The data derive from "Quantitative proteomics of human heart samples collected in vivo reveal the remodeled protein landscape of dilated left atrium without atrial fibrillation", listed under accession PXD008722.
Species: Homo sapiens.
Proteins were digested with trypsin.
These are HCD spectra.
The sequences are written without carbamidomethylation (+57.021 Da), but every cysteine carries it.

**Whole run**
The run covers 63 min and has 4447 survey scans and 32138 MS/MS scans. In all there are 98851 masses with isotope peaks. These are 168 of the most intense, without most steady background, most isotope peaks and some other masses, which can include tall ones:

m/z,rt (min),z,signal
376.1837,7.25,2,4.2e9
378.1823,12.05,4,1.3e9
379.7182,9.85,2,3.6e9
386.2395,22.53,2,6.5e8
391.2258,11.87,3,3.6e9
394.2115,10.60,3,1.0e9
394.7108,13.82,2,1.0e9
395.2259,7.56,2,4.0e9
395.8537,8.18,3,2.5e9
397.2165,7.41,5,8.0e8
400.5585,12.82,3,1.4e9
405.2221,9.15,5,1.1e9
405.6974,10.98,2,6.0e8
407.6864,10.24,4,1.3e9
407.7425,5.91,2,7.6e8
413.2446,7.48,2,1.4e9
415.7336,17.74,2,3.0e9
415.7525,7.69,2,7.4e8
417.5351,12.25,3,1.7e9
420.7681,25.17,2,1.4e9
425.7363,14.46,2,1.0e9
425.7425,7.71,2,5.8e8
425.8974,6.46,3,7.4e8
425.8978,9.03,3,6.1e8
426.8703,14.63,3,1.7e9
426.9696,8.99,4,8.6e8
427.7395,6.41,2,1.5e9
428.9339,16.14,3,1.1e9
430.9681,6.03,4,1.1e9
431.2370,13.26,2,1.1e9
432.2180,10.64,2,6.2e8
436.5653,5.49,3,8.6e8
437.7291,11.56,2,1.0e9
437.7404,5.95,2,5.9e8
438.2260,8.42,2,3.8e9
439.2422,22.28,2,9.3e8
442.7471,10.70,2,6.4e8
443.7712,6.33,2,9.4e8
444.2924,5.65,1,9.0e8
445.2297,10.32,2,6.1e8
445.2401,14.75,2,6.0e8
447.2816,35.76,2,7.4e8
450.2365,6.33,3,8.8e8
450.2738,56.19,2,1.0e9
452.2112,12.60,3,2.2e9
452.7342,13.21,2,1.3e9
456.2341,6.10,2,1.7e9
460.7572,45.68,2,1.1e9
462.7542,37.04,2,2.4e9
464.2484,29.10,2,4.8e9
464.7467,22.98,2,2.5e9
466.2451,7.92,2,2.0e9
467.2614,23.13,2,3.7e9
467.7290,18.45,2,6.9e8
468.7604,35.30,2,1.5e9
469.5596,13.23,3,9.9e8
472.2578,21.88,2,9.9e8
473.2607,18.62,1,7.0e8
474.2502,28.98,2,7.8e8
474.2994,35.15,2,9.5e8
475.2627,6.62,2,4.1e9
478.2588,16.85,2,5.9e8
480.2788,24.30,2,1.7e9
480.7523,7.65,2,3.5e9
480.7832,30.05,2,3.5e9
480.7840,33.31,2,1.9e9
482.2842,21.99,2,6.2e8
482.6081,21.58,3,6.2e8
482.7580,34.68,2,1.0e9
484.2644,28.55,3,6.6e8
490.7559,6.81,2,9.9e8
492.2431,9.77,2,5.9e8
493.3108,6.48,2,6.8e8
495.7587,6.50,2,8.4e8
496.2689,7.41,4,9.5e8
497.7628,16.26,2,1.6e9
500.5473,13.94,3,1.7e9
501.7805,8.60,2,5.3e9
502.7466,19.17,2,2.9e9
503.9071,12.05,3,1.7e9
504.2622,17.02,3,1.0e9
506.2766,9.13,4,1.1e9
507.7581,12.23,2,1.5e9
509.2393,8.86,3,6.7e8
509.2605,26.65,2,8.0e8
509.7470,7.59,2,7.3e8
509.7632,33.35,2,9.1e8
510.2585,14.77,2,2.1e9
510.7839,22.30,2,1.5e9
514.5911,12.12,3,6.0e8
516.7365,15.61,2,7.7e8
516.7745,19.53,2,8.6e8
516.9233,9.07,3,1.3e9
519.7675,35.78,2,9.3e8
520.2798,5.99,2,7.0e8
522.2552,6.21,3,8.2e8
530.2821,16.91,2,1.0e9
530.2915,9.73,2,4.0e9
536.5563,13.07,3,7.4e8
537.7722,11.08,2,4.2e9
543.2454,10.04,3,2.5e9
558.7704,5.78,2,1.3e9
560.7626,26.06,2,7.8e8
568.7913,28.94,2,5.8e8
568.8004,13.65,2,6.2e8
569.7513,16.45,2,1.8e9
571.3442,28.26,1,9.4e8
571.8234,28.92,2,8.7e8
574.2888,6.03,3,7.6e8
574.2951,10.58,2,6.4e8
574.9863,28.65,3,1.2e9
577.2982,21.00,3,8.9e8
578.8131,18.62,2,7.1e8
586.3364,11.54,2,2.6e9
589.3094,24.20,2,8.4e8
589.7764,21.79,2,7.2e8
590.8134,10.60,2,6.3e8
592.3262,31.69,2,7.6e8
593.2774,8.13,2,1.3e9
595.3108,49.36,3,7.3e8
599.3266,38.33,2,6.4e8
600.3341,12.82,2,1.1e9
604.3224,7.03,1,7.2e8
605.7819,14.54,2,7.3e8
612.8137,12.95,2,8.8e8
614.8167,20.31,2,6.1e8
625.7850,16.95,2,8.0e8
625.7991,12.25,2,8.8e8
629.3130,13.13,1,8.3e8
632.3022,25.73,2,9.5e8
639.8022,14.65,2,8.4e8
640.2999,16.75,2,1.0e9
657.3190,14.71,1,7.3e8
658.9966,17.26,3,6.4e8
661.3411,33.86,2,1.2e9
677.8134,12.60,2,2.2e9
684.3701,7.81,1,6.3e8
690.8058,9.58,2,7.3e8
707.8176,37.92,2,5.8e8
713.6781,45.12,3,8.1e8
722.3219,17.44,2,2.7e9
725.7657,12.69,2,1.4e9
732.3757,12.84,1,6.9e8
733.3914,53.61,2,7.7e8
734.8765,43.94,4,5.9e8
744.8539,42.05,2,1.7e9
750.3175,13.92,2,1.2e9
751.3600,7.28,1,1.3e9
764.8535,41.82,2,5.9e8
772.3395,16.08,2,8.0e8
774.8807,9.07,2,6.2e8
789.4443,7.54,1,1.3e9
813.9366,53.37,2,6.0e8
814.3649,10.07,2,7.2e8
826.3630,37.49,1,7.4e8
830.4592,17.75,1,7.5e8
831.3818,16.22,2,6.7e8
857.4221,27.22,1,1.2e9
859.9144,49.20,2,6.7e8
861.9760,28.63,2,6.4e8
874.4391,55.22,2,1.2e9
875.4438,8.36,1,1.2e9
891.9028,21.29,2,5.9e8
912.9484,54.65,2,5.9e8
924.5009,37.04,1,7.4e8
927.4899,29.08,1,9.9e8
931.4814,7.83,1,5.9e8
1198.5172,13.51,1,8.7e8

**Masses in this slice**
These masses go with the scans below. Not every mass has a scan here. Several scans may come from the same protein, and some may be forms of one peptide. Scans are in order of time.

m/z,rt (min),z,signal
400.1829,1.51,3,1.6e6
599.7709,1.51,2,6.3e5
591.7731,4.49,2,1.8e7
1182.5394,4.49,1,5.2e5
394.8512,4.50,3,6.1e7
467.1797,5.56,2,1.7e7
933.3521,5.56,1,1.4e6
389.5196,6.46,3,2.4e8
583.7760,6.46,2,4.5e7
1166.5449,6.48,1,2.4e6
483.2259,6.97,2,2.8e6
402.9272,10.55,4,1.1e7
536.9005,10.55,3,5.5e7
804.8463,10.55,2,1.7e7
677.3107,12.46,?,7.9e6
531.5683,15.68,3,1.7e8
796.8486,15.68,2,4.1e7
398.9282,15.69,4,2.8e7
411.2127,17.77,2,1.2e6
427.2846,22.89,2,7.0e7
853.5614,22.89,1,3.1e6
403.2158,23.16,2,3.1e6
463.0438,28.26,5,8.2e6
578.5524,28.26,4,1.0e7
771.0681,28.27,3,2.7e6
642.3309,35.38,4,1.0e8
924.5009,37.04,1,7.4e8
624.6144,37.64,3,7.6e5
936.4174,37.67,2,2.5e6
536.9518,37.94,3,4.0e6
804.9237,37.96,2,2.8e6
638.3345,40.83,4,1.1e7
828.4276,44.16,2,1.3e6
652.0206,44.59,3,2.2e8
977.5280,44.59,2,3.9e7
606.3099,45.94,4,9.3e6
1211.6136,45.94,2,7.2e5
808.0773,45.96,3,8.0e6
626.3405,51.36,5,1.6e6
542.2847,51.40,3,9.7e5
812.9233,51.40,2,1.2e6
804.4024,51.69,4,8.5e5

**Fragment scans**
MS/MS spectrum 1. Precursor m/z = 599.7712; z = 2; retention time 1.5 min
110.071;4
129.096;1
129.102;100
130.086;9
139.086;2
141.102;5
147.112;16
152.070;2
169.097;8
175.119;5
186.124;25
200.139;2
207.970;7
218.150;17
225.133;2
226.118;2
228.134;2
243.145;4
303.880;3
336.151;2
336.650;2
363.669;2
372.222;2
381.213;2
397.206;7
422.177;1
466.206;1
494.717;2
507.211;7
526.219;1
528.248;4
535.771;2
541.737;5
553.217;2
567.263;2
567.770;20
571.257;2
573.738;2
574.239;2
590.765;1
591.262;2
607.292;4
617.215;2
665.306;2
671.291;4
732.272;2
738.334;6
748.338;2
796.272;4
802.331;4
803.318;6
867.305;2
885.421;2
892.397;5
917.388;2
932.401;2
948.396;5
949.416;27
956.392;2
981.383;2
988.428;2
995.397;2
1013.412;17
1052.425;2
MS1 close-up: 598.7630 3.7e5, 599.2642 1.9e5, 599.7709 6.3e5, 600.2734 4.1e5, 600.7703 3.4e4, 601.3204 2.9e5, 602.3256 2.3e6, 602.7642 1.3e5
First choice: GKGGSM(+15.99)HM(+15.99)YAK
Match probability: 99%
From: Pyruvate dehydrogenase E1 component subunit alpha, somatic form, mitochondrial (PDHA1, P08559)
Ions assigned:
| m/z | ion |
|---|---|
| 110.071 | imm. H |
| 129.102 | y(1)-H2O |
| 130.086 | y(1)-NH3 |
| 147.112 | y(1) |
| 169.097 | b(2)-NH3 |
| 186.124 | b(2) |
| 200.139 | y(2)-H2O |
| 218.150 | y(2) |
| 225.133 | b(3)-H2O |
| 226.118 | b(3)-NH3 |
| 243.145 | b(3) |
| 336.151 | b(7)(2+) |
| 381.213 | y(3) |
| 507.211 | y(9)(2+) |
| 528.248 | y(4) |
| 567.770 | precursor-CH4SO(2+) |
| 571.257 | y(10)(2+) |
| 590.765 | precursor-H2O(2+) |
| 591.262 | precursor-NH3(2+) |
| 607.292 | b(7)-CH4SO |
| 665.306 | y(5) |
| 671.291 | b(7) |
| 748.338 | y(6)-CH4SO |
| 892.397 | y(8)-CH4SO |
| 917.388 | b(9)-CH4SO |
| 949.416 | y(9)-CH4SO |
| 956.392 | y(8) |
| 981.383 | b(9) |
| 988.428 | b(10)-CH4SO |
| 995.397 | y(9)-H2O |
| 1013.412 | y(9) |
| 1052.425 | b(10) |

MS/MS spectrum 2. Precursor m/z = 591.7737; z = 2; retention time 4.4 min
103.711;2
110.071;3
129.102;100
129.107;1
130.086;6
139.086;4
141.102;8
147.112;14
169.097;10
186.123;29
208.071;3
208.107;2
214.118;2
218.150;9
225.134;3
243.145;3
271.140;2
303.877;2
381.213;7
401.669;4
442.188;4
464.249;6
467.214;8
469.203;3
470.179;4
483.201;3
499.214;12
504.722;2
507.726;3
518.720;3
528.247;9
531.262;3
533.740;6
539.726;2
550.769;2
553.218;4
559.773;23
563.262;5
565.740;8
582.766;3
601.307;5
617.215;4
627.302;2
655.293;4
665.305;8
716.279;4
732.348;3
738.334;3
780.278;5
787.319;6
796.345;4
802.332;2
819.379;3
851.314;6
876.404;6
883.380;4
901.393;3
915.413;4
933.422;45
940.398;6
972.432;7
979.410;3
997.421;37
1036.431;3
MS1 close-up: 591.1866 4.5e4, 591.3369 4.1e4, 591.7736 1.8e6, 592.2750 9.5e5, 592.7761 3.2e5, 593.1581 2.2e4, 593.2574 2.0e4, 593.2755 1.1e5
Against scan 1, the neutral mass is about 16.00 Da lighter. The peaks in common include scan 1's b(2), b(3), y(1), y(2), y(3), y(4) and y(5). Shifted by that mass, divided by the ion's charge: that scan's b(7) to 655.293, b(10) to 1036.431, y(8) to 940.398, y(9) to 997.421, y(9)(2+) to 499.214.
First choice: GKGGSMHM(+15.99)YAK
Match probability: 99%
From: Pyruvate dehydrogenase E1 component subunit alpha, somatic form, mitochondrial (PDHA1, P08559)
Ions assigned:
| m/z | ion |
|---|---|
| 110.071 | imm. H |
| 129.102 | y(1)-H2O |
| 130.086 | y(1)-NH3 |
| 147.112 | y(1) |
| 169.097 | b(2)-NH3 |
| 186.123 | b(2) |
| 218.150 | y(2) |
| 225.134 | b(3)-H2O |
| 243.145 | b(3) |
| 381.213 | y(3) |
| 401.669 | b(8)(2+) |
| 442.188 | y(7)(2+) |
| 464.249 | y(4)-CH4SO |
| 467.214 | y(9)-CH4SO(2+) |
| 483.201 | b(9)(2+) |
| 499.214 | y(9)(2+) |
| 518.720 | b(10)(2+) |
| 528.247 | y(4) |
| 531.262 | y(10)-CH4SO(2+) |
| 559.773 | precursor-CH4SO(2+) |
| 563.262 | y(10)(2+) |
| 582.766 | precursor-H2O(2+) |
| 601.307 | y(5)-CH4SO |
| 627.302 | a(7) |
| 655.293 | b(7) |
| 665.305 | y(5) |
| 732.348 | y(6)-CH4SO |
| 738.334 | b(8)-CH4SO |
| 796.345 | y(6) |
| 802.332 | b(8) |
| 819.379 | y(7)-CH4SO |
| 876.404 | y(8)-CH4SO |
| 883.380 | y(7) |
| 901.393 | b(9)-CH4SO |
| 933.422 | y(9)-CH4SO |
| 940.398 | y(8) |
| 972.432 | b(10)-CH4SO |
| 979.410 | y(9)-H2O |
| 997.421 | y(9) |
| 1036.431 | b(10) |

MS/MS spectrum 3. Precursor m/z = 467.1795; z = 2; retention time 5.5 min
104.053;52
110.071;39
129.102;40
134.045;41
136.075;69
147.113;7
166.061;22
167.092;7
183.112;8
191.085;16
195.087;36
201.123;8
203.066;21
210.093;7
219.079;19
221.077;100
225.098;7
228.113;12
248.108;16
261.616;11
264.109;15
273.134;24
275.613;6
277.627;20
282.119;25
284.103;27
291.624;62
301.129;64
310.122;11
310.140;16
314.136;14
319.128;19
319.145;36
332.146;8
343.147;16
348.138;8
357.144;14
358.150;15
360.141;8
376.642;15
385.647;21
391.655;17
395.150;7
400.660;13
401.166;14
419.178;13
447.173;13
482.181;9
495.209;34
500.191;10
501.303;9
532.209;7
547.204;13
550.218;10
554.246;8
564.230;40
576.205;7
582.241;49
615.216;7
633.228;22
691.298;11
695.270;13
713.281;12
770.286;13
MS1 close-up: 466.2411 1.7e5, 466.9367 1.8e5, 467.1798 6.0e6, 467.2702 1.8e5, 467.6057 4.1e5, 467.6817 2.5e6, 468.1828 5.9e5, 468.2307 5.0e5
First choice: YHGHSMSD
Match probability: 99%
From: Pyruvate dehydrogenase E1 component subunit alpha, somatic form, mitochondrial (PDHA1, P08559) (or a close relative)
Ions assigned:
| m/z | ion |
|---|---|
| 104.053 | imm. M |
| 110.071 | imm. H |
| 134.045 | y(1) |
| 136.075 | imm. Y |
| 167.092 | internal HG-CO |
| 191.085 | internal SM-CO |
| 195.087 | internal HG |
| 203.066 | y(2)-H2O |
| 219.079 | internal SM |
| 221.077 | y(2) |
| 225.098 | internal HS |
| 248.108 | b(4)(2+) |
| 264.109 | internal GHS-H2O |
| 273.134 | a(2) |
| 282.119 | internal GHS |
| 291.624 | b(5)(2+) |
| 301.129 | b(2) |
| 332.146 | internal HGH |
| 348.138 | b(6)-H2O(2+) |
| 357.144 | b(6)(2+) |
| 358.150 | b(3) |
| 376.642 | y(7)-H2O(2+) |
| 385.647 | y(7)(2+) |
| 391.655 | b(7)-H2O(2+) |
| 400.660 | b(7)(2+) |
| 419.178 | internal HGHS |
| 495.209 | b(4) |
| 554.246 | a(5) |
| 564.230 | b(5)-H2O |
| 576.205 | y(5) |
| 582.241 | b(5) |
| 615.216 | y(6)-H2O |
| 633.228 | y(6) |
| 695.270 | b(6)-H2O |
| 713.281 | b(6) |
| 770.286 | y(7) |

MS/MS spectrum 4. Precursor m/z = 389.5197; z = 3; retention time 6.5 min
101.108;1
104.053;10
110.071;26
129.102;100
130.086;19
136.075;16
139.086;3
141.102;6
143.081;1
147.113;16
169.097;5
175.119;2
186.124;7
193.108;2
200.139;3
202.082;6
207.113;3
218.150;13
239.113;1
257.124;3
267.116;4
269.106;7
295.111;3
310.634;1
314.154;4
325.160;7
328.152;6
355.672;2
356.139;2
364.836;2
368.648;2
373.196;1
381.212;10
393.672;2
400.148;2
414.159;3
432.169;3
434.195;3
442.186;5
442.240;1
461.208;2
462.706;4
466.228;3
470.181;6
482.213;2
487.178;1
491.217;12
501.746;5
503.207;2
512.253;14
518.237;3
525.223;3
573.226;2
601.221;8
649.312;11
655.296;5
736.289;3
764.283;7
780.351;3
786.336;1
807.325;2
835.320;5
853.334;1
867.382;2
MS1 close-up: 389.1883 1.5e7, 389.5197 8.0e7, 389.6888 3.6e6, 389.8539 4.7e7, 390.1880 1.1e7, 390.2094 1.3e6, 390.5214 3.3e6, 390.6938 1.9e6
Compared with scan 2, this peptide measures about 16.00 Da lighter. Recurring here: that scan's b(2), b(7), y(1), y(2) and y(3). Moved by the same mass, divided by the ion's charge: that scan's b(8) to 786.336, b(8)(2+) to 393.672, y(4) to 512.253, y(5) to 649.312, y(6) to 780.351.
First choice: GKGGSMHMYAK
Match probability: 99%
From: Pyruvate dehydrogenase E1 component subunit alpha, somatic form, mitochondrial (PDHA1, P08559)
Ions assigned:
| m/z | ion |
|---|---|
| 101.108 | imm. K |
| 104.053 | imm. M |
| 110.071 | imm. H |
| 129.102 | y(1)-H2O |
| 130.086 | y(1)-NH3 |
| 136.075 | imm. Y |
| 147.113 | y(1) |
| 169.097 | b(2)-NH3 |
| 186.124 | b(2) |
| 200.139 | y(2)-H2O |
| 202.082 | internal GGS |
| 218.150 | y(2) |
| 267.116 | internal MY-CO |
| 269.106 | internal MH |
| 295.111 | internal MY |
| 325.160 | y(5)(2+) |
| 328.152 | b(7)(2+) |
| 356.139 | internal SMH |
| 381.212 | y(3) |
| 393.672 | b(8)(2+) |
| 400.148 | internal MHM |
| 432.169 | internal HMY |
| 434.195 | y(7)(2+) |
| 462.706 | y(8)(2+) |
| 482.213 | y(9)-H2O(2+) |
| 487.178 | internal SMHM |
| 491.217 | y(9)(2+) |
| 503.207 | internal HMYA |
| 512.253 | y(4) |
| 518.237 | b(6) |
| 649.312 | y(5) |
| 655.296 | b(7) |
| 780.351 | y(6) |
| 786.336 | b(8) |
| 867.382 | y(7) |

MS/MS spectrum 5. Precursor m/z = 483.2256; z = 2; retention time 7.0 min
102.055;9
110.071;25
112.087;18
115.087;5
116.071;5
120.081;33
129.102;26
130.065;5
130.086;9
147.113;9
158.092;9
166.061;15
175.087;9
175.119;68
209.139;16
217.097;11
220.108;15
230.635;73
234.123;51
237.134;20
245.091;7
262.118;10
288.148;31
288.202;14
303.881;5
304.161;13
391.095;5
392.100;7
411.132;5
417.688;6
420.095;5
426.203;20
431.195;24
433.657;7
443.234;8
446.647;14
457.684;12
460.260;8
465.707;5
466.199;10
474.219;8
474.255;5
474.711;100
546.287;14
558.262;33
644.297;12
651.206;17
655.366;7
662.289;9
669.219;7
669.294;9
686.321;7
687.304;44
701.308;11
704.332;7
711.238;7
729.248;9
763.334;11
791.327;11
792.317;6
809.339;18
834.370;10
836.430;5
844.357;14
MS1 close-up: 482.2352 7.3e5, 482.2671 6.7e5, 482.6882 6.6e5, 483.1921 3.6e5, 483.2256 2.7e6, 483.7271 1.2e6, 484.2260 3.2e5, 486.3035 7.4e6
First choice: NFEDRER
Match probability: 99%
From: Rho guanine nucleotide exchange factor 2 (ARHGEF2, Q92974)
Ions assigned:
| m/z | ion |
|---|---|
| 102.055 | imm. E |
| 112.087 | imm. R-NH3 |
| 120.081 | imm. F |
| 158.092 | y(1)-NH3 |
| 175.119 | y(1) |
| 234.123 | a(2) |
| 245.091 | b(2)-NH3 |
| 262.118 | b(2) |
| 288.148 | y(4)(2+) |
| 304.161 | y(2) |
| 417.688 | y(6)-NH3(2+) |
| 426.203 | y(6)(2+) |
| 443.234 | y(3)-NH3 |
| 460.260 | y(3) |
| 474.219 | precursor-H2O(2+) |
| 474.711 | precursor-NH3(2+) |
| 558.262 | y(4)-NH3 |
| 662.289 | b(5) |
| 686.321 | y(5)-H2O |
| 687.304 | y(5)-NH3 |
| 704.332 | y(5) |
| 763.334 | a(6) |
| 791.327 | b(6) |
| 834.370 | y(6)-NH3 |

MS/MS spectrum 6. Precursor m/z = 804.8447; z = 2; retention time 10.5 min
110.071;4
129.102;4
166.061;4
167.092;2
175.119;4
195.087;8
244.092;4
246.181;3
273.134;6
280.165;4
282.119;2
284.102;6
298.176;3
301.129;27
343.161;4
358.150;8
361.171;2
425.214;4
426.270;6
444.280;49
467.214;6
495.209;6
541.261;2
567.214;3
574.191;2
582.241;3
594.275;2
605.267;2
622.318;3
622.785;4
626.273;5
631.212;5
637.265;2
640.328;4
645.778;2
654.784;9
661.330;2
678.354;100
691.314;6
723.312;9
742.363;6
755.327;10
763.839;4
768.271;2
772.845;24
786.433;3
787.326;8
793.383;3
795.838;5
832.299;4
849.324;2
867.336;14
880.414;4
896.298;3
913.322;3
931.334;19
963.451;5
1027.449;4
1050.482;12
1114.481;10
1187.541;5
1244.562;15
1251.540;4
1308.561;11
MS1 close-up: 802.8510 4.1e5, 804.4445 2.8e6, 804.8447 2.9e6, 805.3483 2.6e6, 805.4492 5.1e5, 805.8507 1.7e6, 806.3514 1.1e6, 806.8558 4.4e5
Against scan 3, this peptide measures about 675.33 Da heavier. Shared peaks include scan 3's b(2), b(3), b(4) and b(5). Moved by the same mass, divided by the ion's charge: scan 3's y(5) to 1251.540 (y(11) here), y(6) to 1308.561 (y(12) here), y(7)(2+) to 723.312 (y(13)(2+) here).
First choice: YHGHSM(+15.99)SDPGVSYR
Match probability: 99%
From: Pyruvate dehydrogenase E1 component subunit alpha, somatic form, mitochondrial (PDHA1, P08559) (or a close relative)
Ions assigned:
| m/z | ion |
|---|---|
| 110.071 | imm. H |
| 167.092 | internal HG-CO |
| 175.119 | y(1) |
| 195.087 | internal HG |
| 273.134 | a(2) |
| 282.119 | internal GHS |
| 301.129 | b(2) |
| 358.150 | b(3) |
| 425.214 | y(3) |
| 467.214 | a(4) |
| 495.209 | b(4) |
| 582.241 | b(5) |
| 594.275 | y(11)-CH4SO(2+) |
| 622.785 | y(12)-CH4SO(2+) |
| 626.273 | y(11)(2+) |
| 645.778 | y(12)-H2O(2+) |
| 654.784 | y(12)(2+) |
| 661.330 | y(6)-NH3 |
| 678.354 | y(6) |
| 691.314 | y(13)-CH4SO(2+) |
| 723.312 | y(13)(2+) |
| 772.845 | precursor-CH4SO(2+) |
| 793.383 | y(7) |
| 795.838 | precursor-H2O(2+) |
| 867.336 | b(8)-CH4SO |
| 880.414 | y(8) |
| 913.322 | b(8)-H2O |
| 931.334 | b(8) |
| 963.451 | y(9)-CH4SO |
| 1027.449 | y(9) |
| 1050.482 | y(10)-CH4SO |
| 1114.481 | y(10) |
| 1187.541 | y(11)-CH4SO |
| 1244.562 | y(12)-CH4SO |
| 1251.540 | y(11) |
| 1308.561 | y(12) |

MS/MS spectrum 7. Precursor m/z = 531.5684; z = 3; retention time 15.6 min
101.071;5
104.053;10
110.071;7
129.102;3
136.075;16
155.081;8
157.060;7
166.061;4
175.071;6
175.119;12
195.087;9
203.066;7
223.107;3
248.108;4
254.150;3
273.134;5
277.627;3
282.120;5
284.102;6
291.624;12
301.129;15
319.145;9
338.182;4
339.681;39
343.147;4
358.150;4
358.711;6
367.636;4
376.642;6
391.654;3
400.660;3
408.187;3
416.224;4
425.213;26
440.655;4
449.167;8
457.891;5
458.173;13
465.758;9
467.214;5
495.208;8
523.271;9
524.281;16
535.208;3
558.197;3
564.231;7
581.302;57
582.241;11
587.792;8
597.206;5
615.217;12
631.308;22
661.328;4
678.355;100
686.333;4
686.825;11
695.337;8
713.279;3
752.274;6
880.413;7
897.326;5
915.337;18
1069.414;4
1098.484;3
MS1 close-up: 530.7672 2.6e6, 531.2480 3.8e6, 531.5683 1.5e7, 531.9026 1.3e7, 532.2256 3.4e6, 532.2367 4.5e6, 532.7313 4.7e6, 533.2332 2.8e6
Against scan 6, the neutral mass is about 15.99 Da lighter. Shared peaks include that scan's b(2), b(3), b(4), b(5), y(1), y(3), y(6) and y(8). Moved by the same mass: scan 6's b(8) to 915.337, y(10) to 1098.484.
First choice: YHGHSMSDPGVSYR
Match probability: 99%
From: Pyruvate dehydrogenase E1 component subunit alpha, somatic form, mitochondrial (PDHA1, P08559) (or a close relative)
Ions assigned:
| m/z | ion |
|---|---|
| 104.053 | imm. M |
| 110.071 | imm. H |
| 136.075 | imm. Y |
| 155.081 | internal PG |
| 175.071 | internal SD-CO |
| 175.119 | y(1) |
| 195.087 | internal HG |
| 203.066 | internal SD |
| 248.108 | b(4)(2+) |
| 254.150 | internal PGV |
| 273.134 | a(2) |
| 282.120 | internal GHS |
| 291.624 | b(5)(2+) |
| 301.129 | b(2) |
| 338.182 | y(2) |
| 339.681 | y(6)(2+) |
| 358.150 | b(3) |
| 391.654 | b(7)-H2O(2+) |
| 400.660 | b(7)(2+) |
| 408.187 | y(3)-NH3 |
| 425.213 | y(3) |
| 449.167 | b(8)-H2O(2+) |
| 458.173 | b(8)(2+) |
| 467.214 | a(4) |
| 495.208 | b(4) |
| 524.281 | y(4) |
| 535.208 | b(10)(2+) |
| 564.231 | b(5)-H2O |
| 581.302 | y(5) |
| 582.241 | b(5) |
| 661.328 | y(6)-NH3 |
| 678.355 | y(6) |
| 713.279 | b(6) |
| 880.413 | y(8) |
| 897.326 | b(8)-H2O |
| 915.337 | b(8) |
| 1069.414 | b(10) |
| 1098.484 | y(10) |

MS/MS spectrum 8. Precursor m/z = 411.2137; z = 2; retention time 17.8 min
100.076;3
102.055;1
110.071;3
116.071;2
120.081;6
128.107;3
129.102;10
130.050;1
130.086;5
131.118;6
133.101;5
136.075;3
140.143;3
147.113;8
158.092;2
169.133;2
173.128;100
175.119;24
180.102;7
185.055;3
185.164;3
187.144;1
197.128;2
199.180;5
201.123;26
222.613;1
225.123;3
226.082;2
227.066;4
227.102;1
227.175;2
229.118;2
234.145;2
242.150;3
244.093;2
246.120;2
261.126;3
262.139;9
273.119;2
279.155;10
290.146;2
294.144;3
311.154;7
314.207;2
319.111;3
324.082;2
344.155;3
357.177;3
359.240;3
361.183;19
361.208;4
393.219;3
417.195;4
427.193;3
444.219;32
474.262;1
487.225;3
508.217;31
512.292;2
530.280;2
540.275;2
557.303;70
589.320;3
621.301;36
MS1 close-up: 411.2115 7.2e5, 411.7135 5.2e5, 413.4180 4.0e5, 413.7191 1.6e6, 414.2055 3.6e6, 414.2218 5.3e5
First choice: SLLM(+15.99)ADR
Match probability: 95%
From: Osteopetrosis-associated transmembrane protein 1 (OSTM1, Q86WC4)
Ions assigned:
| m/z | ion |
|---|---|
| 158.092 | y(1)-NH3 |
| 173.128 | a(2) |
| 175.119 | y(1) |
| 199.180 | internal LL-CO |
| 201.123 | b(2) |
| 227.175 | internal LL |
| 261.126 | internal LM(+15.99) |
| 273.119 | y(2)-NH3 |
| 279.155 | y(5)-CH4SO(2+) |
| 290.146 | y(2) |
| 311.154 | y(5)(2+) |
| 314.207 | b(3) |
| 344.155 | y(3)-NH3 |
| 361.183 | y(3) |
| 444.219 | y(4)-CH4SO |
| 508.217 | y(4) |
| 557.303 | y(5)-CH4SO |
| 621.301 | y(5) |

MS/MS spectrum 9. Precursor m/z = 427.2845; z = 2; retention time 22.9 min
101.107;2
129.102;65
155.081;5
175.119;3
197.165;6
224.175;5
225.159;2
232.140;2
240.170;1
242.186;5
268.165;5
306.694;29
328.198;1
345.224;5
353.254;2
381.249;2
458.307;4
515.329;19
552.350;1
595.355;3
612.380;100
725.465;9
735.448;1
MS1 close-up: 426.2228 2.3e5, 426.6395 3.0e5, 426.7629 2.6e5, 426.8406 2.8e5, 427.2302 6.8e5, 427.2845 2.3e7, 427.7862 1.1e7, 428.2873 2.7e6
First choice: KLPGIIGR
Match probability: 99%
From: Histamine N-methyltransferase (HNMT, P50135)
Ions assigned:
| m/z | ion |
|---|---|
| 101.107 | a(1) |
| 155.081 | internal PG |
| 175.119 | y(1) |
| 224.175 | b(2)-H2O |
| 225.159 | b(2)-NH3 |
| 232.140 | y(2) |
| 242.186 | b(2) |
| 268.165 | internal LPG |
| 306.694 | y(6)(2+) |
| 328.198 | y(3)-NH3 |
| 345.224 | y(3) |
| 381.249 | internal LPGI |
| 458.307 | y(4) |
| 515.329 | y(5) |
| 595.355 | y(6)-NH3 |
| 612.380 | y(6) |
| 725.465 | y(7) |

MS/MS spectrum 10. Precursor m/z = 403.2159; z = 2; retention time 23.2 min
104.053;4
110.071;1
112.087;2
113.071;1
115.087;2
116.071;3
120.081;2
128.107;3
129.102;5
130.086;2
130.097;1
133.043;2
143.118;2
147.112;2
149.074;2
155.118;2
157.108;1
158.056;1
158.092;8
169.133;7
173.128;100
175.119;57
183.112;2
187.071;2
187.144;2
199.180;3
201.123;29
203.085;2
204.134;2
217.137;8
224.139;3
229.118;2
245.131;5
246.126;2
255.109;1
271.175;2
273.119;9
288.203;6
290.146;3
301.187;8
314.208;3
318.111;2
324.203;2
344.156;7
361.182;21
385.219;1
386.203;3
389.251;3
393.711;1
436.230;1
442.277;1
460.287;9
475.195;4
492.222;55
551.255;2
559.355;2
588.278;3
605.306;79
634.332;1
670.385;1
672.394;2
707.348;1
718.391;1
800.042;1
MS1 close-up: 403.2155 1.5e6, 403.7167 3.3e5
Relative to scan 8, the neutral mass is about 16.00 Da lighter. Shared peaks include scan 8's b(2), b(3), y(1), y(2) and y(3). Shifted by that mass: that scan's y(4) to 492.222, y(5) to 605.306.
First choice: SLLMADR
Match probability: 99%
From: Osteopetrosis-associated transmembrane protein 1 (OSTM1, Q86WC4)
Ions assigned:
| m/z | ion |
|---|---|
| 104.053 | imm. M |
| 112.087 | imm. R-NH3 |
| 157.108 | y(1)-H2O |
| 158.092 | y(1)-NH3 |
| 173.128 | a(2) |
| 175.119 | y(1) |
| 183.112 | b(2)-H2O |
| 187.071 | internal AD |
| 201.123 | b(2) |
| 203.085 | internal MA |
| 217.137 | internal LM-CO |
| 245.131 | internal LM |
| 273.119 | y(2)-NH3 |
| 290.146 | y(2) |
| 314.208 | b(3) |
| 318.111 | internal MAD |
| 344.156 | y(3)-NH3 |
| 361.182 | y(3) |
| 475.195 | y(4)-NH3 |
| 492.222 | y(4) |
| 588.278 | y(5)-NH3 |
| 605.306 | y(5) |
| 718.391 | y(6) |

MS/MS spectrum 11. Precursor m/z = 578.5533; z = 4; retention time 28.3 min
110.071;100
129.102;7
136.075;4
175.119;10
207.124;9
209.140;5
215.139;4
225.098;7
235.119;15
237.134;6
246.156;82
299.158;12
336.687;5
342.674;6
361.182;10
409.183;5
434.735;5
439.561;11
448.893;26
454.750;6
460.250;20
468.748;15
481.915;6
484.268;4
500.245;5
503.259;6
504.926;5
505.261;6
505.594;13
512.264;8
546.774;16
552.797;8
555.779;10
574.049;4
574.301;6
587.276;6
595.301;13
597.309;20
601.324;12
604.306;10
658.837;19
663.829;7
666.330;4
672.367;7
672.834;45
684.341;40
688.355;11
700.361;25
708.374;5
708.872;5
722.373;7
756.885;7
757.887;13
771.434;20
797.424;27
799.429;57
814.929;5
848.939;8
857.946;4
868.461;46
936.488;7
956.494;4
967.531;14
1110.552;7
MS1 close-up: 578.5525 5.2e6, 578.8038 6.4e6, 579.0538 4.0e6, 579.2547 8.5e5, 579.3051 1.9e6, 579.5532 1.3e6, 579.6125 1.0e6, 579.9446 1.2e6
First choice: LDRDSLVHSSPHVALSHVDAR
Match probability: 99%
From: Prostaglandin F2 receptor negative regulator (PTGFRN, Q9P2B2)
Ions assigned:
| m/z | ion |
|---|---|
| 110.071 | imm. H |
| 175.119 | y(1) |
| 207.124 | internal PH-CO |
| 209.140 | internal VH-CO |
| 225.098 | internal HS |
| 235.119 | internal PH |
| 237.134 | internal VH |
| 246.156 | y(2) |
| 299.158 | y(5)(2+) |
| 342.674 | y(6)(2+) |
| 361.182 | y(3) |
| 409.183 | internal HSSP |
| 434.735 | y(8)(2+) |
| 448.893 | b(12)(3+) |
| 460.250 | y(4) |
| 468.748 | b(8)(2+) |
| 481.915 | b(13)(3+) |
| 484.268 | y(9)(2+) |
| 500.245 | b(4) |
| 503.259 | b(9)-H2O(2+) |
| 504.926 | y(14)(3+) |
| 505.261 | y(14)(3+) isotope |
| 505.594 | b(14)(3+) |
| 512.264 | b(9)(2+) |
| 546.774 | b(10)-H2O(2+) |
| 552.797 | y(10)(2+) |
| 555.779 | b(10)(2+) |
| 574.049 | precursor-H2O(4+) |
| 574.301 | precursor-NH3(4+) |
| 587.276 | b(5) |
| 595.301 | b(11)-H2O(2+) |
| 597.309 | y(5) |
| 601.324 | y(11)(2+) |
| 604.306 | b(11)(2+) |
| 663.829 | b(12)-H2O(2+) |
| 666.330 | y(6)-H2O |
| 672.367 | a(6) |
| 672.834 | b(12)(2+) |
| 684.341 | y(6) |
| 688.355 | y(13)(2+) |
| 700.361 | b(6) |
| 722.373 | b(13)(2+) |
| 756.885 | y(14)(2+) |
| 757.887 | b(14)(2+) |
| 771.434 | a(7) |
| 797.424 | y(7) |
| 799.429 | b(7) |
| 848.939 | b(16)-H2O(2+) |
| 857.946 | b(16)(2+) |
| 868.461 | y(8) |
| 936.488 | b(8) |
| 967.531 | y(9) |
| 1110.552 | b(10) |

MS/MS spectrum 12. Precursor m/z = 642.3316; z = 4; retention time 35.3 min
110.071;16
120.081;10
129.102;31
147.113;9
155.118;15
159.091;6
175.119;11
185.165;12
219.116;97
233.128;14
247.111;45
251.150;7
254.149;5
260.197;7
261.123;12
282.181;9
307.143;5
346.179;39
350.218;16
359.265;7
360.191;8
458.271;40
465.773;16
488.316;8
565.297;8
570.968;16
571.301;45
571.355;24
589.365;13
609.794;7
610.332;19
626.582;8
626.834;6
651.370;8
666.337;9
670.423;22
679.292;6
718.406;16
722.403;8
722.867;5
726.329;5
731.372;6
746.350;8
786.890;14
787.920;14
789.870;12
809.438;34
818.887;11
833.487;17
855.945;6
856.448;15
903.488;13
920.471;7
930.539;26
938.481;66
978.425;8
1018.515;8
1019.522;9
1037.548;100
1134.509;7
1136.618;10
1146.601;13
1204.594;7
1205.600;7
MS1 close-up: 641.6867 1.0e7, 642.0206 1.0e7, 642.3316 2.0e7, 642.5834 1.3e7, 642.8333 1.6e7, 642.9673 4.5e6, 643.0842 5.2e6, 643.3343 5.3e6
First choice: KM(+15.99)NLGVGAYRDDN(+0.98)GKPYVLPSVR
Match probability: 60%
Alternative assignments: KM(+15.99)N(+0.98)LGVGAYRDDNGKPYVLPSVR - 20%
The fragments leave the site open.
From: Aspartate aminotransferase, mitochondrial (GOT2, P00505), if the peptide is right
Ions assigned, taking the likeliest candidate:
| m/z | ion |
|---|---|
| 175.119 | y(1) |
| 458.271 | y(4) |
| 465.773 | y(8)(2+) |
| 571.355 | y(5) |
| 670.423 | y(6) |
| 726.329 | b(13)(2+) |
| 818.887 | b(15)(2+) |
| 833.487 | y(7) |
| 930.539 | y(8) |

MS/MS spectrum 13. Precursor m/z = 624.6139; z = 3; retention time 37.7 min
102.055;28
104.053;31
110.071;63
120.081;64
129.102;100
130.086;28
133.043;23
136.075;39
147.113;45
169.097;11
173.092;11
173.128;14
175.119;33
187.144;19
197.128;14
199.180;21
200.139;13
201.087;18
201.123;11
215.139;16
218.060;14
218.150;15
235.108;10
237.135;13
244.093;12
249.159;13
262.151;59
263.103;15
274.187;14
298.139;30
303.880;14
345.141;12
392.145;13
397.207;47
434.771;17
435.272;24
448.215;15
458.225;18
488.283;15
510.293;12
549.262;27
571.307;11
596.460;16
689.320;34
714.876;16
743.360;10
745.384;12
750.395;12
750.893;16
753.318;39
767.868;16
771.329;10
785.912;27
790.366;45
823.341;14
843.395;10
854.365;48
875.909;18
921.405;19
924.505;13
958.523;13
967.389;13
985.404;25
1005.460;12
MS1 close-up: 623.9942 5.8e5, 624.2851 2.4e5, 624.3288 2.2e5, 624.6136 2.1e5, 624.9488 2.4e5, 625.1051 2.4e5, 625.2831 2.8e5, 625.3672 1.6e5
First choice: ITENIGCVMTGM(+15.99)TADSR
Match probability: 99%
From: Proteasome subunit alpha type-6 (PSMA6, P60900)
Ions assigned:
| m/z | ion |
|---|---|
| 102.055 | imm. E |
| 104.053 | imm. M |
| 133.043 | imm. C(cam) |
| 175.119 | y(1) |
| 187.144 | a(2) |
| 197.128 | b(2)-H2O |
| 215.139 | b(2) |
| 262.151 | y(2) |
| 345.141 | internal TEN |
| 448.215 | y(4) |
| 458.225 | b(4) |
| 549.262 | y(5) |
| 571.307 | b(5) |
| 689.320 | y(7)-CH4SO |
| 753.318 | y(7) |
| 771.329 | b(7)-NH3 |
| 790.366 | y(8)-CH4SO |
| 854.365 | y(8) |
| 921.405 | y(9)-CH4SO |
| 967.389 | y(9)-H2O |
| 985.404 | y(9) |

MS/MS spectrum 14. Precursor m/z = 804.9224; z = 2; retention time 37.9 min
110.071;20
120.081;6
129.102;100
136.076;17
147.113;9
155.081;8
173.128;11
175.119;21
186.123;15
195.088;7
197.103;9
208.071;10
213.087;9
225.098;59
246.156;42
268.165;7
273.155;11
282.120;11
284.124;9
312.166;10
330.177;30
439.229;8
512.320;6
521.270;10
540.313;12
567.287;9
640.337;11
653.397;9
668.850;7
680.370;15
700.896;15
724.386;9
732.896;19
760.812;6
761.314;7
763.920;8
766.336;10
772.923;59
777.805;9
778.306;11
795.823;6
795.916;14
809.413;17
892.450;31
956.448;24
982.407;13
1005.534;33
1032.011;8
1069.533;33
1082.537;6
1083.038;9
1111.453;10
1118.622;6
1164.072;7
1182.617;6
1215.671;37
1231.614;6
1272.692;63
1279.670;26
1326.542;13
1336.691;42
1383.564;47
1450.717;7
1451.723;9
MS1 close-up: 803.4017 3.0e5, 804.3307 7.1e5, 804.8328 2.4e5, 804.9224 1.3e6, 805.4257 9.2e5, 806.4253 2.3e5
First choice: SGKGPILM(+15.99)ELQTYR
Match probability: 99%
From: Pyruvate dehydrogenase E1 component subunit alpha, somatic form, mitochondrial (PDHA1, P08559) (or a close relative)
Ions assigned:
| m/z | ion |
|---|---|
| 136.076 | imm. Y |
| 175.119 | y(1) |
| 268.165 | internal GPI |
| 273.155 | b(3) |
| 312.166 | b(4)-H2O |
| 330.177 | b(4) |
| 439.229 | y(3) |
| 512.320 | a(6) |
| 540.313 | b(6) |
| 567.287 | y(4) |
| 640.337 | y(10)(2+) |
| 653.397 | b(7) |
| 668.850 | y(11)(2+) |
| 680.370 | y(5) |
| 700.896 | y(12)-CH4SO(2+) |
| 724.386 | y(12)-NH3(2+) |
| 732.896 | y(12)(2+) |
| 772.923 | precursor-CH4SO(2+) |
| 795.916 | precursor-H2O(2+) |
| 809.413 | y(6) |
| 892.450 | y(7)-CH4SO |
| 956.448 | y(7) |
| 1005.534 | y(8)-CH4SO |
| 1069.533 | y(8) |
| 1118.622 | y(9)-CH4SO |
| 1182.617 | y(9) |
| 1215.671 | y(10)-CH4SO |
| 1272.692 | y(11)-CH4SO |
| 1279.670 | y(10) |
| 1336.691 | y(11) |

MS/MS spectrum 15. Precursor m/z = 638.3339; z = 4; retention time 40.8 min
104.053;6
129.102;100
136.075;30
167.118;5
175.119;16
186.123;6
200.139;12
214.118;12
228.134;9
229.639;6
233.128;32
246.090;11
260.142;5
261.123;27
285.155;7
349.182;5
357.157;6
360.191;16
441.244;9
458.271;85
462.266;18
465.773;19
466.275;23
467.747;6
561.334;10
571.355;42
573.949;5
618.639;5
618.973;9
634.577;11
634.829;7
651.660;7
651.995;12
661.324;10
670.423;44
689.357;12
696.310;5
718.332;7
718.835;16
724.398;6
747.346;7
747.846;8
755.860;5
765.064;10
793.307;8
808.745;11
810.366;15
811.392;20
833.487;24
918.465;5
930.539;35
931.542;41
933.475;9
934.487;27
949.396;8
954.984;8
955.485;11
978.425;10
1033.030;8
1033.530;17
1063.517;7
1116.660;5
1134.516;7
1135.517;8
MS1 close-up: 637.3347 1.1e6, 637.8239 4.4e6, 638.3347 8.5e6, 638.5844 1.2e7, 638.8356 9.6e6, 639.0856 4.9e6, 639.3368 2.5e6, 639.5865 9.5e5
First choice: KMNLGVGAYRDDN(+0.98)GKPYVLPSVR
Match probability: 35%
From: Aspartate aminotransferase, mitochondrial (GOT2, P00505), if the peptide is right
Ions assigned:
| m/z | ion |
|---|---|
| 104.053 | imm. M |
| 136.075 | imm. Y |
| 175.119 | y(1) |
| 214.118 | internal GVG |
| 228.134 | internal VGA |
| 229.639 | y(4)(2+) |
| 260.142 | b(2) |
| 285.155 | internal NLG |
| 357.157 | b(3)-NH3 |
| 360.191 | internal PYV |
| 441.244 | y(4)-NH3 |
| 458.271 | y(4) |
| 465.773 | y(8)(2+) |
| 467.747 | b(9)(2+) |
| 571.355 | y(5) |
| 670.423 | y(6) |
| 718.332 | b(13)(2+) |
| 833.487 | y(7) |
| 930.539 | y(8) |
| 934.487 | b(9) |

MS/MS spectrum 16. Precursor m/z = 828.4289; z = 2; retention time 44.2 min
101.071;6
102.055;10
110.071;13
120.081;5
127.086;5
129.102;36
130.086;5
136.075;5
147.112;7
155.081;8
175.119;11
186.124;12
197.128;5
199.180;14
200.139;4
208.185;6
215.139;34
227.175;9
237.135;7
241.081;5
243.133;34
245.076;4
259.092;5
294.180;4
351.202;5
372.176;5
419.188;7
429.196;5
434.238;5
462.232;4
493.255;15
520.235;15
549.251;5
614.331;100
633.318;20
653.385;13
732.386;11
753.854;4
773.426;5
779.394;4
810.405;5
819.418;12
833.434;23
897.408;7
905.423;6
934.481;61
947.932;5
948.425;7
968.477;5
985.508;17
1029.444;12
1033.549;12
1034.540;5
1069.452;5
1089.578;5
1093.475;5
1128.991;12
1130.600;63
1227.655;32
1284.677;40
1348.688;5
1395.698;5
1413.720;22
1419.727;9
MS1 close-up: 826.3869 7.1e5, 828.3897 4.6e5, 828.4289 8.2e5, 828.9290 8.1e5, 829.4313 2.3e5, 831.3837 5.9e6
First choice: LEEGPPVTTVLTRED
Match probability: 99%
From: Pyruvate dehydrogenase E1 component subunit alpha, somatic form, mitochondrial (PDHA1, P08559)
Ions assigned:
| m/z | ion |
|---|---|
| 102.055 | imm. E |
| 127.086 | internal GP-CO |
| 155.081 | internal GP |
| 197.128 | internal PV |
| 215.139 | a(2) |
| 241.081 | internal EE-H2O |
| 243.133 | b(2) |
| 245.076 | y(2)-H2O |
| 259.092 | internal EE |
| 294.180 | internal PPV |
| 351.202 | internal GPPV |
| 372.176 | b(3) |
| 419.188 | y(3) |
| 429.196 | b(4) |
| 520.235 | y(4) |
| 614.331 | y(11)(2+) |
| 633.318 | y(5) |
| 732.386 | y(6) |
| 819.418 | precursor-H2O(2+) |
| 833.434 | y(7) |
| 934.481 | y(8) |
| 1033.549 | y(9) |
| 1130.600 | y(10) |
| 1227.655 | y(11) |
| 1284.677 | y(12) |
| 1395.698 | y(13)-H2O |
| 1413.720 | y(13) |

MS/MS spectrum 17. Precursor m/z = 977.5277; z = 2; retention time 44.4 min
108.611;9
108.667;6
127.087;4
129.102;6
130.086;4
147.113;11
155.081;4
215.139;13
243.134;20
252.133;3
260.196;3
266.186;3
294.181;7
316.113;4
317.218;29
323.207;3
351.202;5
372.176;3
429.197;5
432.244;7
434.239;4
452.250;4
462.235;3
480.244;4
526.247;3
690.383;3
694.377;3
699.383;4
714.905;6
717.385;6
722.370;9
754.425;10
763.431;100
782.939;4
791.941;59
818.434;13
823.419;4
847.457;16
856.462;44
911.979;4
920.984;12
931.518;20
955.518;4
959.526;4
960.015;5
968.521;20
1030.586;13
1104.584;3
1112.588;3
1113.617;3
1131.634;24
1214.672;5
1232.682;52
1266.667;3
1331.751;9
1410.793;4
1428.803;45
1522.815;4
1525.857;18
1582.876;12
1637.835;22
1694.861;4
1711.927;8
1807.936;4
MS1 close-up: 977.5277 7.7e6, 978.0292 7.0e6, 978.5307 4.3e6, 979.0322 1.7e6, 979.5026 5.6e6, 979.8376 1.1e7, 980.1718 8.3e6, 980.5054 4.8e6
Relative to scan 16, this peptide measures about 298.20 Da heavier. Recurring here: scan 16's b(2), b(3) and b(4). Shifted by that mass: that scan's y(3) to 717.385 (y(6) here), y(4) to 818.434 (y(7) here), y(5) to 931.518 (y(8) here), y(6) to 1030.586 (y(9) here), y(7) to 1131.634 (y(10) here).
First choice: LEEGPPVTTVLTREDGLK
Match probability: 99%
From: Pyruvate dehydrogenase E1 component subunit alpha, somatic form, mitochondrial (PDHA1, P08559)
Ions assigned:
| m/z | ion |
|---|---|
| 127.087 | internal GP-CO |
| 129.102 | y(1)-H2O |
| 130.086 | y(1)-NH3 |
| 147.113 | y(1) |
| 155.081 | internal GP |
| 215.139 | a(2) |
| 243.134 | b(2) |
| 252.133 | internal GPP |
| 260.196 | y(2) |
| 294.181 | internal PPV |
| 316.113 | internal EEG |
| 317.218 | y(3) |
| 351.202 | internal GPPV |
| 372.176 | b(3) |
| 429.197 | b(4) |
| 432.244 | y(4) |
| 526.247 | b(5) |
| 694.377 | a(7) |
| 699.383 | y(6)-H2O |
| 714.905 | y(13)(2+) |
| 717.385 | y(6) |
| 722.370 | b(7) |
| 754.425 | y(14)-H2O(2+) |
| 763.431 | y(14)(2+) |
| 782.939 | y(15)-H2O(2+) |
| 791.941 | y(15)(2+) |
| 818.434 | y(7) |
| 823.419 | b(8) |
| 847.457 | y(16)-H2O(2+) |
| 856.462 | y(16)(2+) |
| 911.979 | y(17)-H2O(2+) |
| 920.984 | y(17)(2+) |
| 931.518 | y(8) |
| 968.521 | precursor-H2O(2+) |
| 1030.586 | y(9) |
| 1113.617 | y(10)-H2O |
| 1131.634 | y(10) |
| 1214.672 | y(11)-H2O |
| 1232.682 | y(11) |
| 1331.751 | y(12) |
| 1410.793 | y(13)-H2O |
| 1428.803 | y(13) |
| 1522.815 | b(14) |
| 1525.857 | y(14) |
| 1582.876 | y(15) |
| 1637.835 | b(15) |
| 1694.861 | b(16) |
| 1711.927 | y(16) |
| 1807.936 | b(17) |

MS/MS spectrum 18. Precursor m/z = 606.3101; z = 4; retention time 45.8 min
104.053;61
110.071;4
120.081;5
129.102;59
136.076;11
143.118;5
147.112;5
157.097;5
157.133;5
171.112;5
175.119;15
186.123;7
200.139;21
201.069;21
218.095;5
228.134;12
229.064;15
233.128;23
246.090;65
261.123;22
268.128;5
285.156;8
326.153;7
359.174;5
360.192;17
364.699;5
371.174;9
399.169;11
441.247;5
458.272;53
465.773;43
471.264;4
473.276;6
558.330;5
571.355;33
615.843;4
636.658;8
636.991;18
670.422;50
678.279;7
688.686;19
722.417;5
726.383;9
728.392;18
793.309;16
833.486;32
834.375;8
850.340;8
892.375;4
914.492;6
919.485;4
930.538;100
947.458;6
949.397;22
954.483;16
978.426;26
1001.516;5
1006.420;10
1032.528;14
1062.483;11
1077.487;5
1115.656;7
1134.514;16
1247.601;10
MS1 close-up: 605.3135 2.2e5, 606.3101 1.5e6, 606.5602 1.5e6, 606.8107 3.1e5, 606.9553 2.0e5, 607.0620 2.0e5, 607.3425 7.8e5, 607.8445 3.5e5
First choice: MNLGVGAYRDDN(+0.98)GKPYVLPSVR
Match probability: 98%
From: Aspartate aminotransferase, mitochondrial (GOT2, P00505)
Ions assigned:
| m/z | ion |
|---|---|
| 104.053 | imm. M |
| 129.102 | internal GV-CO |
| 136.076 | imm. Y |
| 143.118 | internal LG-CO |
| 157.097 | internal GV |
| 171.112 | internal LG |
| 175.119 | y(1) |
| 186.123 | internal GK |
| 200.139 | internal NL-CO |
| 218.095 | a(2) |
| 228.134 | internal NL |
| 229.064 | b(2)-NH3 |
| 233.128 | internal PY-CO |
| 246.090 | b(2) |
| 261.123 | internal PY |
| 285.156 | internal NLG |
| 359.174 | b(3) |
| 360.192 | internal PYV |
| 399.169 | b(4)-NH3 |
| 441.247 | y(4)-NH3 |
| 458.272 | y(4) |
| 465.773 | y(8)(2+) |
| 473.276 | internal PYVL |
| 558.330 | y(10)(2+) |
| 571.355 | y(5) |
| 615.843 | y(11)(2+) |
| 636.658 | y(17)(3+) |
| 636.991 | y(17)(3+) isotope |
| 670.422 | y(6) |
| 688.686 | y(19)(3+) |
| 726.383 | y(20)(3+) |
| 833.486 | y(7) |
| 930.538 | y(8) |
| 954.483 | y(17)(2+) |
| 1032.528 | y(19)(2+) |
| 1115.656 | y(10) |

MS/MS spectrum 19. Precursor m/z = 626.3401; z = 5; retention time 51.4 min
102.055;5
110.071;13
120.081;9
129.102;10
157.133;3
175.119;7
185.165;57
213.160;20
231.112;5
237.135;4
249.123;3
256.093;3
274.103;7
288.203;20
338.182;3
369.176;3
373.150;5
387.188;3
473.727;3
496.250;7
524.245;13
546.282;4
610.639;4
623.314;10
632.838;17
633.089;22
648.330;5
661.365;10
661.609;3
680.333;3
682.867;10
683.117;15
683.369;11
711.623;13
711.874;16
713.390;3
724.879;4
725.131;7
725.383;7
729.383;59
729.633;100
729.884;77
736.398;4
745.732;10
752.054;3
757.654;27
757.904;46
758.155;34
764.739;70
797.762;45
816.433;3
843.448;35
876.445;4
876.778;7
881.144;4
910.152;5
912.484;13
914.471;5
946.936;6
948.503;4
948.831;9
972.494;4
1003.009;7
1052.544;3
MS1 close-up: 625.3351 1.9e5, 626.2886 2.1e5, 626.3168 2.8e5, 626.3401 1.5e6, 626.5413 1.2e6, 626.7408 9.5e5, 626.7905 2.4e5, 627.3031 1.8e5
First choice: VLADSLHVGPSARPPPSLSLREGEPFELR selected as M+1
Match probability: 90%
From: Prostaglandin F2 receptor negative regulator (PTGFRN, Q9P2B2)
Ions assigned:
| m/z | ion |
|---|---|
| 102.055 | imm. E |
| 110.071 | imm. H |
| 120.081 | imm. F |
| 175.119 | y(1) |
| 185.165 | a(2) |
| 213.160 | b(2) |
| 256.093 | internal ADS-H2O |
| 274.103 | internal ADS |
| 288.203 | y(2) |
| 338.182 | internal SLH |
| 387.188 | internal LADS |
| 661.365 | y(5) |
| 736.398 | b(7) |
| 745.732 | y(20)(3+) |
| 757.904 | y(13)-H2O(2+) |
| 764.739 | y(21)(3+) |
| 797.762 | y(22)(3+) |
| 843.448 | y(23)(3+) |
| 881.144 | y(24)(3+) |
| 910.152 | y(25)(3+) |
| 912.484 | y(16)(2+) |
| 948.503 | y(26)(3+) |
| 948.831 | y(26)(3+) isotope |

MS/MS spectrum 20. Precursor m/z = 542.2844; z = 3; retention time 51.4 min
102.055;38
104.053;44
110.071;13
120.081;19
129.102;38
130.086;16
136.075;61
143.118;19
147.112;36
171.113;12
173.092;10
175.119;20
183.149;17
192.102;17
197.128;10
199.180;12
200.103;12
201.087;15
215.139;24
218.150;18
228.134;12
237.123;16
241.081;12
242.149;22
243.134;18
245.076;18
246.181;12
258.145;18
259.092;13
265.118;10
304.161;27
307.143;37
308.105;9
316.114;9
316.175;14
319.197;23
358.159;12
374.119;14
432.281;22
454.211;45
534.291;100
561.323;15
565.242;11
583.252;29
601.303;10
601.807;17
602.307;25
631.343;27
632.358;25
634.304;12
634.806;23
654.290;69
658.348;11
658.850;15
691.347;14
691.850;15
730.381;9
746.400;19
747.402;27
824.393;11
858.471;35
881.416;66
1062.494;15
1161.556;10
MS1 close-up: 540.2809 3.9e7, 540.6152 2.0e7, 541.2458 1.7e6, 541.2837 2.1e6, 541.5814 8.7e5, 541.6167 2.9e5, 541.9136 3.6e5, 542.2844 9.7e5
First choice: KEYLPIGGLAEFCK
Match probability: 99%
From: Aspartate aminotransferase, mitochondrial (GOT2, P00505)
Ions assigned:
| m/z | ion |
|---|---|
| 102.055 | imm. E |
| 120.081 | imm. F |
| 129.102 | y(1)-H2O |
| 130.086 | y(1)-NH3 |
| 136.075 | imm. Y |
| 143.118 | internal IG-CO |
| 147.112 | y(1) |
| 171.113 | internal IG |
| 173.092 | internal AE-CO |
| 201.087 | internal AE |
| 228.134 | internal IGG |
| 242.149 | internal GLA |
| 258.145 | b(2) |
| 307.143 | y(2) |
| 308.105 | internal FC |
| 316.175 | b(5)(2+) |
| 454.211 | y(3) |
| 534.291 | b(4) |
| 565.242 | y(4)-H2O |
| 583.252 | y(4) |
| 631.343 | b(5) |
| 654.290 | y(5) |
| 824.393 | y(7) |
| 858.471 | b(8) |
| 881.416 | y(8) |

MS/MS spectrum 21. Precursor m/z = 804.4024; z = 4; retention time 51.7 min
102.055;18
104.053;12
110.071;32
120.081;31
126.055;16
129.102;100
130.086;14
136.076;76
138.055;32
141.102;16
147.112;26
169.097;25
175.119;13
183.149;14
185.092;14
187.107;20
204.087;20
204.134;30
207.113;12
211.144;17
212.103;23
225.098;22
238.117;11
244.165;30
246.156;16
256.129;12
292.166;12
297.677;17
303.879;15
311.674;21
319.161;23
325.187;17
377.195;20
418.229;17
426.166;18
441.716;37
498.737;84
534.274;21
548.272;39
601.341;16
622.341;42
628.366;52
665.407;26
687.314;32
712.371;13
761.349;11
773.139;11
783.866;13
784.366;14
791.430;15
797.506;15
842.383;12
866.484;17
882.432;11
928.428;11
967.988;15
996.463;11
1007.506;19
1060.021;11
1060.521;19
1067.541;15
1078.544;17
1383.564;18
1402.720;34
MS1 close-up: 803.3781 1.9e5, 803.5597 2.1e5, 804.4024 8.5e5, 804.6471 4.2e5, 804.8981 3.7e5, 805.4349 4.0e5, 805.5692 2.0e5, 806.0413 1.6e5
First choice: GLRGTHMENVYDFYKPNLASEYPIVDGK selected as M+1
Match probability: 90%
From: Hydroxymethylglutaryl-CoA synthase, mitochondrial (HMGCS2, P54868)
Ions assigned:
| m/z | ion |
|---|---|
| 102.055 | imm. E |
| 104.053 | imm. M |
| 110.071 | imm. H |
| 120.081 | imm. F |
| 129.102 | y(1)-H2O |
| 130.086 | y(1)-NH3 |
| 136.076 | imm. Y |
| 147.112 | y(1) |
| 183.149 | internal PI-CO |
| 187.107 | y(2)-NH3 |
| 204.134 | y(2) |
| 211.144 | internal PI |
| 212.103 | internal PN |
| 292.166 | internal YK |
| 311.674 | b(6)(2+) |
| 319.161 | y(3) |
| 325.187 | internal PNL |
| 377.195 | b(7)(2+) |
| 418.229 | y(4) |
| 426.166 | internal YDF |
| 441.716 | b(8)(2+) |
| 498.737 | b(9)(2+) |
| 548.272 | b(10)(2+) |
| 622.341 | b(6) |
| 628.366 | y(6) |
| 687.314 | b(12)(2+) |
| 791.430 | y(7) |
| 842.383 | b(14)(2+) |
| 882.432 | b(8) |
| 996.463 | b(9) |
| 1007.506 | y(9) |
| 1060.021 | y(18)(2+) |
| 1060.521 | y(10)-H2O |
| 1078.544 | y(10) |
| 1402.720 | y(13) |

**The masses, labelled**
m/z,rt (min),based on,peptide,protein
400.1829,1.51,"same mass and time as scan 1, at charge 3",GKGGSM(+15.99)HM(+15.99)YAK,PDHA1
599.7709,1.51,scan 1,GKGGSM(+15.99)HM(+15.99)YAK,PDHA1
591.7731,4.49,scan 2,GKGGSMHM(+15.99)YAK,PDHA1
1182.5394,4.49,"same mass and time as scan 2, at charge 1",GKGGSMHM(+15.99)YAK,PDHA1
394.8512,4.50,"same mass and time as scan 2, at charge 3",GKGGSMHM(+15.99)YAK,PDHA1
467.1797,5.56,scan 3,YHGHSMSD,PDHA1 (or a close relative)
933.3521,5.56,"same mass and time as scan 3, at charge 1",YHGHSMSD,PDHA1 (or a close relative)
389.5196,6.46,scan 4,GKGGSMHMYAK,PDHA1
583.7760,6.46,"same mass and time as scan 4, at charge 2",GKGGSMHMYAK,PDHA1
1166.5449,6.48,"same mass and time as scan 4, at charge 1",GKGGSMHMYAK,PDHA1
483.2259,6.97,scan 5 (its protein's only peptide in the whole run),NFEDRER,ARHGEF2 (rests on one peptide)
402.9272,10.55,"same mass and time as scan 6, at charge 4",YHGHSM(+15.99)SDPGVSYR,PDHA1 (or a close relative)
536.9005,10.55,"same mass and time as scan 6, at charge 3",YHGHSM(+15.99)SDPGVSYR,PDHA1 (or a close relative)
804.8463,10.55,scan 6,YHGHSM(+15.99)SDPGVSYR,PDHA1 (or a close relative)
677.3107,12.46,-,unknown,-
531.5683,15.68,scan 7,YHGHSMSDPGVSYR,PDHA1 (or a close relative)
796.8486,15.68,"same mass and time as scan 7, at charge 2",YHGHSMSDPGVSYR,PDHA1 (or a close relative)
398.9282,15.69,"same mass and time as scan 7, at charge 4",YHGHSMSDPGVSYR,PDHA1 (or a close relative)
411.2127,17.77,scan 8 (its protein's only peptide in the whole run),SLLM(+15.99)ADR,OSTM1 (rests on one peptide)
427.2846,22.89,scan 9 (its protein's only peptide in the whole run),KLPGIIGR,HNMT (rests on one peptide)
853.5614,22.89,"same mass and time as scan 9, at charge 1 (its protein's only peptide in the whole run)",KLPGIIGR,HNMT (rests on one peptide)
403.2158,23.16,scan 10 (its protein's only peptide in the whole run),SLLMADR,OSTM1 (rests on one peptide)
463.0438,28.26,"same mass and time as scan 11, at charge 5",LDRDSLVHSSPHVALSHVDAR,PTGFRN
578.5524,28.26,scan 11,LDRDSLVHSSPHVALSHVDAR,PTGFRN
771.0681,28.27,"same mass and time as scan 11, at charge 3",LDRDSLVHSSPHVALSHVDAR,PTGFRN
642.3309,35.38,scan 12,KM(+15.99)NLGVGAYRDDN(+0.98)GKPYVLPSVR (uncertain),"GOT2, if the peptide is right"
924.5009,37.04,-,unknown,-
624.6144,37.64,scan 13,ITENIGCVMTGM(+15.99)TADSR,PSMA6
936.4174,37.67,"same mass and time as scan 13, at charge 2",ITENIGCVMTGM(+15.99)TADSR,PSMA6
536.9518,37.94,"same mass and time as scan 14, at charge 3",SGKGPILM(+15.99)ELQTYR,PDHA1 (or a close relative)
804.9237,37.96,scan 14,SGKGPILM(+15.99)ELQTYR,PDHA1 (or a close relative)
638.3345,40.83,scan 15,KMNLGVGAYRDDN(+0.98)GKPYVLPSVR (only a guess),"GOT2, if the peptide is right"
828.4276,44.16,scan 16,LEEGPPVTTVLTRED,PDHA1
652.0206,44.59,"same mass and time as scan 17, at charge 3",LEEGPPVTTVLTREDGLK,PDHA1
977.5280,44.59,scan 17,LEEGPPVTTVLTREDGLK,PDHA1
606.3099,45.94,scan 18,MNLGVGAYRDDN(+0.98)GKPYVLPSVR,GOT2
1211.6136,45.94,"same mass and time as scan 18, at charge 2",MNLGVGAYRDDN(+0.98)GKPYVLPSVR,GOT2
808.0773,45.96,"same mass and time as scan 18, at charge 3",MNLGVGAYRDDN(+0.98)GKPYVLPSVR,GOT2
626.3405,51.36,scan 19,VLADSLHVGPSARPPPSLSLREGEPFELR selected as M+1,PTGFRN
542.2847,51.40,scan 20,KEYLPIGGLAEFCK,GOT2
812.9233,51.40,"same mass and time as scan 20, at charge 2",KEYLPIGGLAEFCK,GOT2
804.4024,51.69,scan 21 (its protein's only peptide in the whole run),GLRGTHMENVYDFYKPNLASEYPIVDGK selected as M+1,HMGCS2 (rests on one peptide)

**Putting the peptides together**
- Scans 1, 2, 3, 4, 6, 7, 14, 16 and 17: 6 peptides of Pyruvate dehydrogenase E1 component subunit alpha, somatic form, mitochondrial (PDHA1, P08559). These scans cover residues 46-63, 148-158 and 275-302 of its 390 residues. 3 of the peptides could also come from a close relative.
- Scans 11 and 19: 2 peptides of Prostaglandin F2 receptor negative regulator (PTGFRN, Q9P2B2). These scans cover residues 140-168 and 334-354 of its 879 residues.
- Scans 18 and 20: 2 peptides of Aspartate aminotransferase, mitochondrial (GOT2, P00505). These scans cover residues 60-81 and 94-107 of its 430 residues. Scans 12 and 15 may belong here too.